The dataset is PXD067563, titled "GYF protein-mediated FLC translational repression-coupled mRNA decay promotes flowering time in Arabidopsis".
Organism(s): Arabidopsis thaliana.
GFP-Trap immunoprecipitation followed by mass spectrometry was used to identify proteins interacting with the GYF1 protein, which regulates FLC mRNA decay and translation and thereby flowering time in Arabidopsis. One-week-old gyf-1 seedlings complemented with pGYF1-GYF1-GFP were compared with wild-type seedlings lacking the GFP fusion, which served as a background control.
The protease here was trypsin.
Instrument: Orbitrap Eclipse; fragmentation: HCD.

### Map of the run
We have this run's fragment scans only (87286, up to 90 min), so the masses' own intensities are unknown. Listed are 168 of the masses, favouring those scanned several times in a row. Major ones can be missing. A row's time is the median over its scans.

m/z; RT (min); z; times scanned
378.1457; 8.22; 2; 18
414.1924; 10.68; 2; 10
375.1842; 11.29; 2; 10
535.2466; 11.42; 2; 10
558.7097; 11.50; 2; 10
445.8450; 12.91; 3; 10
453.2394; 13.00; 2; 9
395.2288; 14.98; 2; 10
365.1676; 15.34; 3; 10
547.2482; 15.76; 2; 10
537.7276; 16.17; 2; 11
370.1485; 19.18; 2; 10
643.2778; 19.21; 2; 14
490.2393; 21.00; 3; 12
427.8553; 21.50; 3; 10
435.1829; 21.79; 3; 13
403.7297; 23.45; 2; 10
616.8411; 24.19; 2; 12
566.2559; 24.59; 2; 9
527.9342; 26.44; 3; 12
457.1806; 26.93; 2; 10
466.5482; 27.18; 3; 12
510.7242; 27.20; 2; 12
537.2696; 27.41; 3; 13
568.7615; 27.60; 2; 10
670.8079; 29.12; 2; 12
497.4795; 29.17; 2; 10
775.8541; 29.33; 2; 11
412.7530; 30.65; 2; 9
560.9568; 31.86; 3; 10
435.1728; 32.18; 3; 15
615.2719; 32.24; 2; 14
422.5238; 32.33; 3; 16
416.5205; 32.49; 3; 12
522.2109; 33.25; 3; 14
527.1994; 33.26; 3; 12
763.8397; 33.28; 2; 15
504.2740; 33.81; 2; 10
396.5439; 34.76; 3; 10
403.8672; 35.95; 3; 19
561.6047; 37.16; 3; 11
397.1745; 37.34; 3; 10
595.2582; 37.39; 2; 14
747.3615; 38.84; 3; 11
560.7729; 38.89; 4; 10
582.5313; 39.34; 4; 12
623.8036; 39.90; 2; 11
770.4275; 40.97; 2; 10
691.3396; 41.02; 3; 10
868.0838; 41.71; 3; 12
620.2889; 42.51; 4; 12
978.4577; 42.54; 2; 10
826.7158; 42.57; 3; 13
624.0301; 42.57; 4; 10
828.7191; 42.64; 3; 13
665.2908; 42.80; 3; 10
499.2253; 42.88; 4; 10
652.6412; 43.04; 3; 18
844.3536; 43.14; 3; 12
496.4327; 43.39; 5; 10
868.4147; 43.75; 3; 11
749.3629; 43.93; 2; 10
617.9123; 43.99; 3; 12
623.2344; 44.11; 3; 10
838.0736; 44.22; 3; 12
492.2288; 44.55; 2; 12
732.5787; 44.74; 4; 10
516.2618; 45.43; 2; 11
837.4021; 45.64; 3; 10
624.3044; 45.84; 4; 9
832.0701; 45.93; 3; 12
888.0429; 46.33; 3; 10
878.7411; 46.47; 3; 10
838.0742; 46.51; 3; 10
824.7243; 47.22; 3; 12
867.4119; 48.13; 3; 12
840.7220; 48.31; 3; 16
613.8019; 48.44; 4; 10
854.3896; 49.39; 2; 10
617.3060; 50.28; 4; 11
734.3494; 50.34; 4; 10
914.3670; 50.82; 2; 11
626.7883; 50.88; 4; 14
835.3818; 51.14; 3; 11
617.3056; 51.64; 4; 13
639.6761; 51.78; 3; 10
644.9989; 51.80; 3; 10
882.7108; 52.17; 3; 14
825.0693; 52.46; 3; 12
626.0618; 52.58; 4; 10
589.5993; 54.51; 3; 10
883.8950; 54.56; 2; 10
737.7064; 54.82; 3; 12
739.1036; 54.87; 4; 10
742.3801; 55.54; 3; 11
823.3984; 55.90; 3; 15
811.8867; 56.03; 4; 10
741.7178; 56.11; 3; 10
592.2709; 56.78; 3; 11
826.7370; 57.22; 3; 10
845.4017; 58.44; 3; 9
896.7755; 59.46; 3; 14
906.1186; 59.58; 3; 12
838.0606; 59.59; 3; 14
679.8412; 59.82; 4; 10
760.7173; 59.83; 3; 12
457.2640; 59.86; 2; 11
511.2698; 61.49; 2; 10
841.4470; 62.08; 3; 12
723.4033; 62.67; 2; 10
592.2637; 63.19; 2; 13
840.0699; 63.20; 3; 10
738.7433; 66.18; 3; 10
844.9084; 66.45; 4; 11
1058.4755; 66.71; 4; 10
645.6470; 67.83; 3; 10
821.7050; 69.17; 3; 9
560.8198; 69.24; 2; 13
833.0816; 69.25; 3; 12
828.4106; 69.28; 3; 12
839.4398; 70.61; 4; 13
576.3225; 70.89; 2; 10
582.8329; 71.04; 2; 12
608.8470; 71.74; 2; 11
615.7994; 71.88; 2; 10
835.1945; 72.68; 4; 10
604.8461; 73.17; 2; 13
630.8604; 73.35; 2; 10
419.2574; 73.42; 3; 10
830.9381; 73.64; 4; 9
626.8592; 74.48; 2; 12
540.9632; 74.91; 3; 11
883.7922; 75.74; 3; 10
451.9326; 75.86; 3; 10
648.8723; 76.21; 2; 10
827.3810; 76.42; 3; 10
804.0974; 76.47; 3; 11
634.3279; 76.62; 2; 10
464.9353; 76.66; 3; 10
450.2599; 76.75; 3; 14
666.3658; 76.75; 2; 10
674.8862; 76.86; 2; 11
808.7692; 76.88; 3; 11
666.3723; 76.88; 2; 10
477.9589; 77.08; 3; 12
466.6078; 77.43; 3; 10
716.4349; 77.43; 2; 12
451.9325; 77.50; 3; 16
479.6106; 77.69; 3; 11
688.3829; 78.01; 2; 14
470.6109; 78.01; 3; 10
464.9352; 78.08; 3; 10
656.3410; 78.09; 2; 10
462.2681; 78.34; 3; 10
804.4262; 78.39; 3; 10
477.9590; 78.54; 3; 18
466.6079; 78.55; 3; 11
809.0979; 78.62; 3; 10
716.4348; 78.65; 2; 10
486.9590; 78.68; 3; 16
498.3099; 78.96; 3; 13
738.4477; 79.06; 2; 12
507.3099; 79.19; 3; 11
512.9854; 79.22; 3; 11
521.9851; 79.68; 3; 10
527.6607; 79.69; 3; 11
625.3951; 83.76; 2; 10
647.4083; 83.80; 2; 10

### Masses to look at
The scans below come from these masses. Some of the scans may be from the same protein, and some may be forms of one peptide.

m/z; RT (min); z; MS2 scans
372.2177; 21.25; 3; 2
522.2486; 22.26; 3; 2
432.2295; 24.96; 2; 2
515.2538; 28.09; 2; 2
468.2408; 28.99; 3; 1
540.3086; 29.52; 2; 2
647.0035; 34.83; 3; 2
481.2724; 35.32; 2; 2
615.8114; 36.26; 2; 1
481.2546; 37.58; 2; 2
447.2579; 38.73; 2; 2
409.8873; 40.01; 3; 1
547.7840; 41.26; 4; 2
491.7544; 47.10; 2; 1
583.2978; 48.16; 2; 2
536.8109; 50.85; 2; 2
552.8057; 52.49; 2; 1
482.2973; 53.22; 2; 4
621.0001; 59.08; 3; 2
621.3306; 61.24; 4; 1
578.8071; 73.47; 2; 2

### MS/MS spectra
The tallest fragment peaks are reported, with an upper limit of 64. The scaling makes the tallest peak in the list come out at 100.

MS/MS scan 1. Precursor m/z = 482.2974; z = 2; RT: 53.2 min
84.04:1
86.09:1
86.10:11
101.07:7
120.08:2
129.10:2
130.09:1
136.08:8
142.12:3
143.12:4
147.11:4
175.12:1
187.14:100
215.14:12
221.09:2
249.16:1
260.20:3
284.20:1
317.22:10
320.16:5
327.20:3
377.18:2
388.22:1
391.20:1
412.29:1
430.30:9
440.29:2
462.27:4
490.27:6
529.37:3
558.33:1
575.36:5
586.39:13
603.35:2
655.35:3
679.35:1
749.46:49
Ions assigned:
ion	m/z
y1	147.11
y2	260.20
y3	317.22
y4	430.30
y5	529.37
y6	586.39
y7	749.46
b2	215.14
y1-H2O	129.10
y1-NH3	130.09
y4-H2O	412.29
a2	187.14
int. YG	221.09
int. LGI	284.20
int. YGV	320.16
int. GVLG	327.20
Imm-L/I	86.10
Imm-Y	136.08
Sequence: TIYGVLGIK
Assignment confidence: 99%

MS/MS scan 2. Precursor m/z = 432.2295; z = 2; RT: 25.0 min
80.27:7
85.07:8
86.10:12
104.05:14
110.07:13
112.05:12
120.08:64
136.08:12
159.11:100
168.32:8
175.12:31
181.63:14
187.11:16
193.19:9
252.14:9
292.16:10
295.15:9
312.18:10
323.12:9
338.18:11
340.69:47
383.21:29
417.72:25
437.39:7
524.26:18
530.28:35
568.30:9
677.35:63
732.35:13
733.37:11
Ions assigned:
ion	m/z
y1	175.12
y2	312.18
y3	383.21
y4	530.28
y5	677.35
b2	187.11
a2	159.11
int. FF	295.15
Imm-H	110.07
Imm-F	120.08
Sequence: SVFFAHR
Assignment confidence: 99%

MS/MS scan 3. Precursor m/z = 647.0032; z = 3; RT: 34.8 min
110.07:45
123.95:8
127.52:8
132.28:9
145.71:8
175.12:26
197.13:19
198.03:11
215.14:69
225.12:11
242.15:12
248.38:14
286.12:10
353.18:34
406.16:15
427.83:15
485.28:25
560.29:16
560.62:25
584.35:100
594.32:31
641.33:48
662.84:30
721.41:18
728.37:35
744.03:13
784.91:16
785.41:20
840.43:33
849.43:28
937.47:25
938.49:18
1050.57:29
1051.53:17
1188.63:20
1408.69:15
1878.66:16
Ions assigned:
ion	m/z
y1	175.12
y5	584.35
y6	721.41
y8	937.47
y9	1050.57
y10++	594.32
y11++	662.84
y12++	728.37
y13++	784.91
y14-NH3++	840.43
b2-H2O	225.12
b3-H2O	353.18
a2	215.14
precursor-NH3+++	641.33
int. IQ	242.15
Imm-H	110.07
y13++ 13C	785.41
Sequence: EIQIMHHLSEHPNVVR
Assignment confidence: 99%

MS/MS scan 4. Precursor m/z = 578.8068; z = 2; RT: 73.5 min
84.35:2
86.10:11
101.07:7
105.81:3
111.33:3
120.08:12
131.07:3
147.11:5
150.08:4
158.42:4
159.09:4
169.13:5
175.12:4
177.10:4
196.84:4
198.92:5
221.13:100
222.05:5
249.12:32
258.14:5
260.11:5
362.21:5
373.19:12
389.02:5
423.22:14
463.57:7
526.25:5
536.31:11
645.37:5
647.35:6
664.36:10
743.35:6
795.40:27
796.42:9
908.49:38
Ions assigned:
ion	m/z
y1	147.11
y3	423.22
y4	536.31
y5	664.36
y6	795.40
y7	908.49
b2	249.12
b3	362.21
y2-H2O	258.14
y5-NH3	647.35
a2	221.13
int. MQ	260.11
int. LMQ	373.19
Imm-L/I	86.10
Imm-Q	101.07
Imm-F	120.08
Sequence: TFLMQLFEK
Assignment confidence: 99%

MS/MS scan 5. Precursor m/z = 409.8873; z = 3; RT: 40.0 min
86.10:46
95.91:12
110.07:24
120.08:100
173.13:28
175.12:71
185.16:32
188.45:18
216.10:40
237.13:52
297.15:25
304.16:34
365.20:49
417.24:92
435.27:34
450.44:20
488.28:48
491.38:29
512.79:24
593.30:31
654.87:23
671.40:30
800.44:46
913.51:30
Ions assigned:
ion	m/z
y1	175.12
y2	304.16
y3	417.24
y4	488.28
b2	237.13
b3	365.20
b5	593.30
b5++	297.15
Imm-L/I	86.10
Imm-H	110.07
Imm-F	120.08
Sequence: VHQLDFALER
Assignment confidence: 99%

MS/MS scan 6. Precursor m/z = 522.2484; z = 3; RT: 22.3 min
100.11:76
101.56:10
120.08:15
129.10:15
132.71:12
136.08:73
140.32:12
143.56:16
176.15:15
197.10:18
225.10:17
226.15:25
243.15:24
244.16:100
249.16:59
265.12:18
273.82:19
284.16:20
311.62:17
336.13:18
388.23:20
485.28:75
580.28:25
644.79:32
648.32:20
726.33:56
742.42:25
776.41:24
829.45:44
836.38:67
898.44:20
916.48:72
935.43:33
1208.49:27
Ions assigned:
ion	m/z
y2	244.16
y6	648.32
y8	836.38
y9	935.43
y11++	580.28
y12++	644.79
y13++	726.33
y1-H2O	129.10
y2-H2O	226.15
a2	249.16
int. SH-CO	197.10
int. SH	225.10
Imm-Y	136.08
Sequence: IYESHVGMSSTEPK
Assignment confidence: 99%

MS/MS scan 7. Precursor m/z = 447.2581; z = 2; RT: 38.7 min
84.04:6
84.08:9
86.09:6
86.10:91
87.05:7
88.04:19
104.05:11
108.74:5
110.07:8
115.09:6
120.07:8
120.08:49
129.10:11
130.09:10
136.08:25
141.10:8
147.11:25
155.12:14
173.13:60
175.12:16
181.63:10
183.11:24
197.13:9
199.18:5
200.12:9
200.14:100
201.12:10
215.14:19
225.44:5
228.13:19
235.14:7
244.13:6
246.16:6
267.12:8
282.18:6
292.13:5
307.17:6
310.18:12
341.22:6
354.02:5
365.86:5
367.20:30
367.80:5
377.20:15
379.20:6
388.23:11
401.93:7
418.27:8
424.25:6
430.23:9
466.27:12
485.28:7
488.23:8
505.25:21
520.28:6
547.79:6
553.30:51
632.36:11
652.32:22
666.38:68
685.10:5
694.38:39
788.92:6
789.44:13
Ions assigned:
ion	m/z
y1	147.11
y2	310.18
y3	367.20
y4	466.27
y5	553.30
y6	666.38
b2	228.13
b3	341.22
y1-H2O	129.10
y1-NH3	130.09
a1	87.05
a2	200.14
int. LS-CO	173.13
int. LS-H2O	183.11
int. LS	201.12
int. SVG	244.13
Imm-K-NH3	84.08
Imm-L/I	86.10
Imm-Y	136.08
Sequence: NLLSVGYK
Assignment confidence: 99%

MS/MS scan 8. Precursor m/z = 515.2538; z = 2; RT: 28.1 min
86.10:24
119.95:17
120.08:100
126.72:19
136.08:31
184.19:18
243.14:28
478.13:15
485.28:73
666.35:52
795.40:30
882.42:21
Ions assigned:
ion	m/z
y6	666.35
y7	795.40
y8	882.42
Imm-F	120.08
Imm-Y	136.08
Sequence: FSEATVGYR
Assignment confidence: 90%

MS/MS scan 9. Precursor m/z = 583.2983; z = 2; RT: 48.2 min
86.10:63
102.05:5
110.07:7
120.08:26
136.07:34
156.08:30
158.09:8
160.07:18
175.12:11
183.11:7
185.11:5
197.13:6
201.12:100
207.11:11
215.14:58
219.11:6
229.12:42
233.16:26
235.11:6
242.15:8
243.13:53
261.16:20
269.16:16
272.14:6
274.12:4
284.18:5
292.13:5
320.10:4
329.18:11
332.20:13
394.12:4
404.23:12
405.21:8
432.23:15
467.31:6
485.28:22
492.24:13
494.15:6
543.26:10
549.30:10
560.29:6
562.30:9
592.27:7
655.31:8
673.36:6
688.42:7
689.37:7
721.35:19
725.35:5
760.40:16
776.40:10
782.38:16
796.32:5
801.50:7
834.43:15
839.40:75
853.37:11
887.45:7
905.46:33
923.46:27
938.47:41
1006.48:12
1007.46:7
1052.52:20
Ions assigned:
ion	m/z
y1	156.08
y2	269.16
y3	432.23
y4	560.29
y5	673.36
y6	760.40
y7	923.46
y8	1052.52
b2	243.13
y4-NH3	543.26
y4-NH3++	272.14
y7-H2O	905.46
a2	215.14
int. SLQ	329.18
int. LQY	405.21
int. YSLQ	492.24
Imm-L/I	86.10
Imm-E	102.05
Imm-H	110.07
Imm-Y	136.07
Sequence: IEYSLQYIH
Assignment confidence: 99%

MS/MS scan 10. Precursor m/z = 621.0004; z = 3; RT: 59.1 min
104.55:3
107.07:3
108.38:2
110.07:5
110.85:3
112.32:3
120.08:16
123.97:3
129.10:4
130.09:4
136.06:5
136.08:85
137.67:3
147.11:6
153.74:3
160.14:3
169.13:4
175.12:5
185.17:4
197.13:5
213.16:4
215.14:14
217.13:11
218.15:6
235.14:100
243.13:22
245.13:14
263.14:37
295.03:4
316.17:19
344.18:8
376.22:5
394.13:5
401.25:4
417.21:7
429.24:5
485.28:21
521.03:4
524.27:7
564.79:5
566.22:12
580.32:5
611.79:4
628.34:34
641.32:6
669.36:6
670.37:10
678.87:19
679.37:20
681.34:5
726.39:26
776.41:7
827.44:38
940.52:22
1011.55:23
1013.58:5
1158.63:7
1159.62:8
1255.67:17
Ions assigned:
ion	m/z
y1	147.11
y2	218.15
y6	669.36
y7	726.39
y8	827.44
y9	940.52
y10	1011.55
y11	1158.63
y12	1255.67
y12++	628.34
y13++	678.87
b2	263.14
b3	376.22
y1-H2O	129.10
y1-NH3	130.09
b2-H2O	245.13
a2	235.14
int. VL-CO	185.17
int. VL	213.16
int. LT	215.14
int. LE	243.13
int. PFA	316.17
int. LET	344.18
int. TPFA	417.21
Imm-H	110.07
Imm-F	120.08
Imm-Y	136.08
y13++ 13C	679.37
Sequence: YVLETPFALTGSHNLAK
Assignment confidence: 99%

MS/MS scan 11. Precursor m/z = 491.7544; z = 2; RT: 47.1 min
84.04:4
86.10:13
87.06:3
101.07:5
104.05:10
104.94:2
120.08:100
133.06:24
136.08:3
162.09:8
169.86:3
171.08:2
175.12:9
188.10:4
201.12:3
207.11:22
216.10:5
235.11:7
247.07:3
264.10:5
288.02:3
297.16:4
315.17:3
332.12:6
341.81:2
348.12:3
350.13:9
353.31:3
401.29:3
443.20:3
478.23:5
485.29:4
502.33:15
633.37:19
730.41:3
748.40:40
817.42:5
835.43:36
Ions assigned:
ion	m/z
y1	175.12
y3	401.29
y4	502.33
y5	633.37
y6	748.40
y7	835.43
b2	235.11
b3	350.13
y7-H2O	817.42
b3-H2O	332.12
a2	207.11
int. DM	247.07
int. DMT	348.12
Imm-L/I	86.10
Imm-M	104.05
Imm-F	120.08
Sequence: FSDMTLLR
Assignment confidence: 99%

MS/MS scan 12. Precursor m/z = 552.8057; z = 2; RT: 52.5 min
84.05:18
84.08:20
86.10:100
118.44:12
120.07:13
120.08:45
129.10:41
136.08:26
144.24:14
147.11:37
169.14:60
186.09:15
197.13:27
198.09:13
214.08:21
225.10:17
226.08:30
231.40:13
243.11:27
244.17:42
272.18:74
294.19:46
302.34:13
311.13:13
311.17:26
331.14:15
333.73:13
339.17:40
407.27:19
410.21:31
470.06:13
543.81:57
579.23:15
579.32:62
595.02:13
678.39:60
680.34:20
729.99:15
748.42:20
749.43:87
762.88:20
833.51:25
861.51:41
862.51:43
Ions assigned:
ion	m/z
y1	147.11
y2	294.19
y3	407.27
y5	579.32
y6	678.39
y7	749.43
y8	862.51
b2	243.11
y1-H2O	129.10
b2-H2O	225.10
b2-NH3	226.08
b3-NH3	339.17
b4-NH3	410.21
b7-H2O	680.34
precursor-H2O++	543.81
Imm-Q-NH3	84.05
Imm-K-NH3	84.08
Imm-L/I	86.10
Imm-F	120.08
Sequence: QNIAVGDIFK
Assignment confidence: 99%

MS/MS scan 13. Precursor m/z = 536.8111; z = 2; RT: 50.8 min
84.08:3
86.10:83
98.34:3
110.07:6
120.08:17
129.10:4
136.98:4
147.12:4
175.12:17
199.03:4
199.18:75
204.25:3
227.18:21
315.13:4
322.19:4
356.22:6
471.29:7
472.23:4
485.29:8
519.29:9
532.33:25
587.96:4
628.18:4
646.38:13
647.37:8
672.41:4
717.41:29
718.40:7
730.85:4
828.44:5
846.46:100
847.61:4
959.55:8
Ions assigned:
ion	m/z
y1	175.12
y2	322.19
y4	532.33
y5	646.38
y6	717.41
y7	846.46
y8	959.55
b2	227.18
b3	356.22
y7-H2O	828.44
a2	199.18
int. EAN	315.13
Imm-L/I	86.10
Imm-F	120.08
Sequence: LIEANPLFR
Assignment confidence: 99%

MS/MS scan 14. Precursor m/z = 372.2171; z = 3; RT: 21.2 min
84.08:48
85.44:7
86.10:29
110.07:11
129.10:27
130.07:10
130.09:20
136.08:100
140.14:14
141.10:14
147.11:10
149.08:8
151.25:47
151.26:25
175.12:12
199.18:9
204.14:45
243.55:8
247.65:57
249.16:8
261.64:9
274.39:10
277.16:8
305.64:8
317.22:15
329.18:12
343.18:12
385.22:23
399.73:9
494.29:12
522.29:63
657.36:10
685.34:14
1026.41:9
Ions assigned:
ion	m/z
y1	147.11
y2	204.14
y3	317.22
b3	385.22
b4	522.29
b4++	261.64
b5	685.34
b5++	343.18
y1-H2O	129.10
y1-NH3	130.09
int. YL-CO	249.16
int. YL	277.16
Imm-K-NH3	84.08
Imm-L/I	86.10
Imm-H	110.07
Imm-Y	136.08
Sequence: LRDHYLLGK
Assignment confidence: 99%

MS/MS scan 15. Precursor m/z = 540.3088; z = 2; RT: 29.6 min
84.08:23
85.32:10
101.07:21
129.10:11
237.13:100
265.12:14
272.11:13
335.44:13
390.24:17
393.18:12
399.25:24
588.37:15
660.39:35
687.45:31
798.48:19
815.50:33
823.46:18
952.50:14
Ions assigned:
ion	m/z
y4	390.24
y6	588.37
y7	687.45
y8	815.50
b2	265.12
b3	393.18
y1-H2O	129.10
y8-NH3	798.48
y8-H2O++	399.25
a2	237.13
Imm-K-NH3	84.08
Imm-Q	101.07
Sequence: TYQVVVAATK
Assignment confidence: 90%

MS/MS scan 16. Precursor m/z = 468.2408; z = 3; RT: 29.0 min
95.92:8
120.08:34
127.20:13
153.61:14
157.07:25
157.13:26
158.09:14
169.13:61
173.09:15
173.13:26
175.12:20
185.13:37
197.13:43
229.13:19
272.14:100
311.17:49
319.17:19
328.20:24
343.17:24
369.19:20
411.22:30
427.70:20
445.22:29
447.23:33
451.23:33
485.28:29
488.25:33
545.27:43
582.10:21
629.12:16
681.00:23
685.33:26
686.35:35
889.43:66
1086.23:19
Ions assigned:
ion	m/z
y1	175.12
y3	319.17
y4	447.23
y6	685.33
y6++	343.17
y8	889.43
y8++	445.22
y10++	545.27
b2	185.13
y1-NH3	158.09
a2	157.13
Imm-F	120.08
Sequence: IAESLGFTHQGSR
Assignment confidence: 99%

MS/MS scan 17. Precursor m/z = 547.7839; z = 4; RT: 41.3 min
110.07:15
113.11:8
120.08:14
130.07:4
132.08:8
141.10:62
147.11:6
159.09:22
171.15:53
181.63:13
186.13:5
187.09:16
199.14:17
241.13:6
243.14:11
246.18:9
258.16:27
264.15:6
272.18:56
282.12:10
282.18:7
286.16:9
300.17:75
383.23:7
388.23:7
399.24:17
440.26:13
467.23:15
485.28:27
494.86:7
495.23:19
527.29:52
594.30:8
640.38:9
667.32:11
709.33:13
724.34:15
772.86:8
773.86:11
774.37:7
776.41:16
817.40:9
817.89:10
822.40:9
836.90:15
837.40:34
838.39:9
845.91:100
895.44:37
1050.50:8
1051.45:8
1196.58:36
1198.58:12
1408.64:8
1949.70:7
Ions assigned:
ion	m/z
y1	147.11
y2	246.18
y4	440.26
y5	527.29
y5++	264.15
y6	640.38
y11	1196.58
y12++	667.32
y13++	724.34
y15++	817.40
y16++	845.91
y17++	895.44
b2	300.17
b3	399.24
y16-H2O++	836.90
y16-NH3++	837.40
b13-NH3++	709.33
b15-H2O++	822.40
a2	272.18
int. VV-CO	171.15
int. VV	199.14
int. WV-CO	258.16
int. SGH	282.12
int. WV	286.16
Imm-H	110.07
Imm-W	159.09
Sequence: IWVVGSVNHPEESNLSGHVK
Assignment confidence: 99%

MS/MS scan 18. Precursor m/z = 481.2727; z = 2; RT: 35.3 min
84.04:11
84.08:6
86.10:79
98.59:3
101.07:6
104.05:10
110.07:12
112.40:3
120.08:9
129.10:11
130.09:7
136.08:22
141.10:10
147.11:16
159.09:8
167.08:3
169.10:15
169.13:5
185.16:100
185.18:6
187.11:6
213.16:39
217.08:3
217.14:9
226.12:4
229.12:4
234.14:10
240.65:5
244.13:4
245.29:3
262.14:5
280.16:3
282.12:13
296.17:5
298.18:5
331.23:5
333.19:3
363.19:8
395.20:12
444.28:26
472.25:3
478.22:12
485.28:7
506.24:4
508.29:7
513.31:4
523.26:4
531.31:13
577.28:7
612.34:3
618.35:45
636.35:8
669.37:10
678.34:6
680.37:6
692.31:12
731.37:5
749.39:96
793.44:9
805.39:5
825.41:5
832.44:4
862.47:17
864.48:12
Ions assigned:
ion	m/z
y1	147.11
y2	234.14
y4	444.28
y5	531.31
y6	618.35
y7	749.39
y8	862.47
b2	213.16
y1-H2O	129.10
y1-NH3	130.09
y5-H2O	513.31
y7-H2O	731.37
a2	185.16
int. SPL-H2O	280.16
int. SPL	298.18
Imm-K-NH3	84.08
Imm-L/I	86.10
Imm-M	104.05
Sequence: VLMSSPLSK
Assignment confidence: 99%
Likely co-fragmented peptide: GSHIIQIDVDTDK, charge 3, m/z 480.92; its peaks: y2 262.14, b3 282.12, y3 363.19, b4 395.20, b5 508.29, y5 577.28, b6 636.35, y6 692.31, y7 805.39

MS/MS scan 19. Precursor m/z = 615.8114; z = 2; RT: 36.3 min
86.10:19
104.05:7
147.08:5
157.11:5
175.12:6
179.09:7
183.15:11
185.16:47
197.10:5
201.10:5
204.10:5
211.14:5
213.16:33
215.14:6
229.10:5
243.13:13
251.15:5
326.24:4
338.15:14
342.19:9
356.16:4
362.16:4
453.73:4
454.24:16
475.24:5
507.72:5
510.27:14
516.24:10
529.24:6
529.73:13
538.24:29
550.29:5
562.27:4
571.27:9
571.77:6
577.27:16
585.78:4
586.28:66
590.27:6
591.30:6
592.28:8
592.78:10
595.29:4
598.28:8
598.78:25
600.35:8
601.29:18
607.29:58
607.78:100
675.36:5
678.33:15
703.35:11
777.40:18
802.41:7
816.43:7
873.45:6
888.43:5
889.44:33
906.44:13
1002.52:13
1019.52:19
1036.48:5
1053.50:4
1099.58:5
Ions assigned:
ion	m/z
y1	175.12
y5	600.35
y7	802.41
y8	889.44
y9	1002.52
y10	1099.58
y10++	550.29
b2	229.10
b3	342.19
y1-H2O	157.11
a2	201.10
precursor-NH3++	607.29
Imm-L/I	86.10
Imm-M	104.05
Sequence: MPISSDLTNPR
Assignment confidence: 99%

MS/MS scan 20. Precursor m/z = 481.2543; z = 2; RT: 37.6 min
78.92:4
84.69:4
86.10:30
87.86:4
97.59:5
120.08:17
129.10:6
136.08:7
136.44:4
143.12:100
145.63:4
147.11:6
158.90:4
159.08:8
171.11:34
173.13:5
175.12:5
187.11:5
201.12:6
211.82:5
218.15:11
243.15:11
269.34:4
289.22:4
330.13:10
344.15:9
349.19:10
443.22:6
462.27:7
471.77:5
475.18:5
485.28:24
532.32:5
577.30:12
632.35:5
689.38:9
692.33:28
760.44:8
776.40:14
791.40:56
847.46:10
Ions assigned:
ion	m/z
y1	147.11
y2	218.15
y3	349.19
y4	462.27
y5	577.30
y6	692.33
y7	791.40
b2	171.11
y1-H2O	129.10
y2-NH3	201.12
a2	143.12
int. VDD	330.13
int. DDL	344.15
int. VDDL	443.22
Imm-L/I	86.10
Sequence: AVVDDLMAK
Assignment confidence: 99%

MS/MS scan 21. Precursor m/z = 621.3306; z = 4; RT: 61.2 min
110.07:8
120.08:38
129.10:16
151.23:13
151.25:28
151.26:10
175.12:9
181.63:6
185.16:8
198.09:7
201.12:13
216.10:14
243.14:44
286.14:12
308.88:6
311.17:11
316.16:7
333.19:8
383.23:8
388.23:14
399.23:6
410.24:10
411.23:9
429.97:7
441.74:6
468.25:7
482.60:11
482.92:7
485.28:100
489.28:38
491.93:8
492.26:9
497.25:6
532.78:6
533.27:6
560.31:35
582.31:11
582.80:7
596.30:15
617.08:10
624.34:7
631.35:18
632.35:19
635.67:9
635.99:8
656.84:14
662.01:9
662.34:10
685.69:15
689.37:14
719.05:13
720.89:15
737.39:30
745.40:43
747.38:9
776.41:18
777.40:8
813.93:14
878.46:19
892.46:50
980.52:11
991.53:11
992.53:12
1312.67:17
Ions assigned:
ion	m/z
y1	175.12
y3	333.19
y5	489.28
y6	560.31
y7	631.35
y8	745.40
y9	892.46
y10	991.53
y13	1312.67
y13++	656.84
y14++	720.89
y16++	813.93
y17++	878.46
y19+++	662.01
y20+++	685.69
b2	216.10
y3-NH3	316.16
b2-H2O	198.09
b3-H2O	311.17
b4-H2O	410.24
b4-NH3	411.23
b6-H2O	596.30
b14-H2O++	737.39
int. SI	201.12
int. VAD	286.14
int. IVAD	399.23
Imm-H	110.07
Imm-F	120.08
y10 13C	992.53
Sequence: QSIVADIESVKPSHVFNAAGVTGR
Assignment confidence: 99%

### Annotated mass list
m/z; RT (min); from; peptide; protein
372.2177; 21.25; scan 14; LRDHYLLGK; CPK4 (or a close relative)
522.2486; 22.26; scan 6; IYESHVGMSSTEPK; SBE2.1
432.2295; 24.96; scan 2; SVFFAHR; At3g04600
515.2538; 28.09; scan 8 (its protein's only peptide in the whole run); FSEATVGYR; DHAPRD (rests on one peptide)
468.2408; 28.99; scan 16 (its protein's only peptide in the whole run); IAESLGFTHQGSR; Fe2OG dioxygenase domain-containing protein (A0A178UU40) (rests on one peptide)
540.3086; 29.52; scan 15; TYQVVVAATK; THY-1 (or a close relative)
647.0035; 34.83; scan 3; EIQIMHHLSEHPNVVR; CPK4 (or a close relative)
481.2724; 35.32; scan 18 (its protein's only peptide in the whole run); VLMSSPLSK; RPL26B (rests on one peptide)
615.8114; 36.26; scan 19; MPISSDLTNPR; NRS/ER
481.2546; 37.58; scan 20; AVVDDLMAK; PAE7
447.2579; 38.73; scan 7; NLLSVGYK; phosphoenolpyruvate carboxylase (A0A7G2EJX0) (or a close relative)
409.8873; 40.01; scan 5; VHQLDFALER; F13K23.5
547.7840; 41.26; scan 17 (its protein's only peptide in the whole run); IWVVGSVNHPEESNLSGHVK; XIW1 (rests on one peptide)
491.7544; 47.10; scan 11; FSDMTLLR; F13K23.5
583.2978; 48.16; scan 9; IEYSLQYIH; RPS13
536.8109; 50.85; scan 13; LIEANPLFR; TPL (or a close relative)
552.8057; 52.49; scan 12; QNIAVGDIFK; TIG
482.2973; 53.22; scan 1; TIYGVLGIK; rps3
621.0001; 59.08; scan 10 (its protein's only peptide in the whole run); YVLETPFALTGSHNLAK; PPD6 (rests on one peptide)
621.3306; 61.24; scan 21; QSIVADIESVKPSHVFNAAGVTGR; NRS/ER
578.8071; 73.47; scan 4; TFLMQLFEK; HMGS

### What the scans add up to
- Scans 3 and 14: 2 peptides of Calcium-dependent protein kinase 4 (CPK4, Q38869). These scans cover residues 21-29 and 73-88 of its 501 residues. Each could also come from a close relative.
- Scans 5 and 11: 2 peptides of F13K23.5 protein (F13K23.5, Q9LPW9). These scans cover residues 216-223 and 635-644 of its 775 residues.
- Scans 19 and 21: 2 peptides of Bifunctional dTDP-4-dehydrorhamnose 3,5-epimerase/dTDP-4-dehydrorhamnose reductase (NRS/ER, Q9LQ04). These scans cover residues 50-73 and 168-178 of its 301 residues.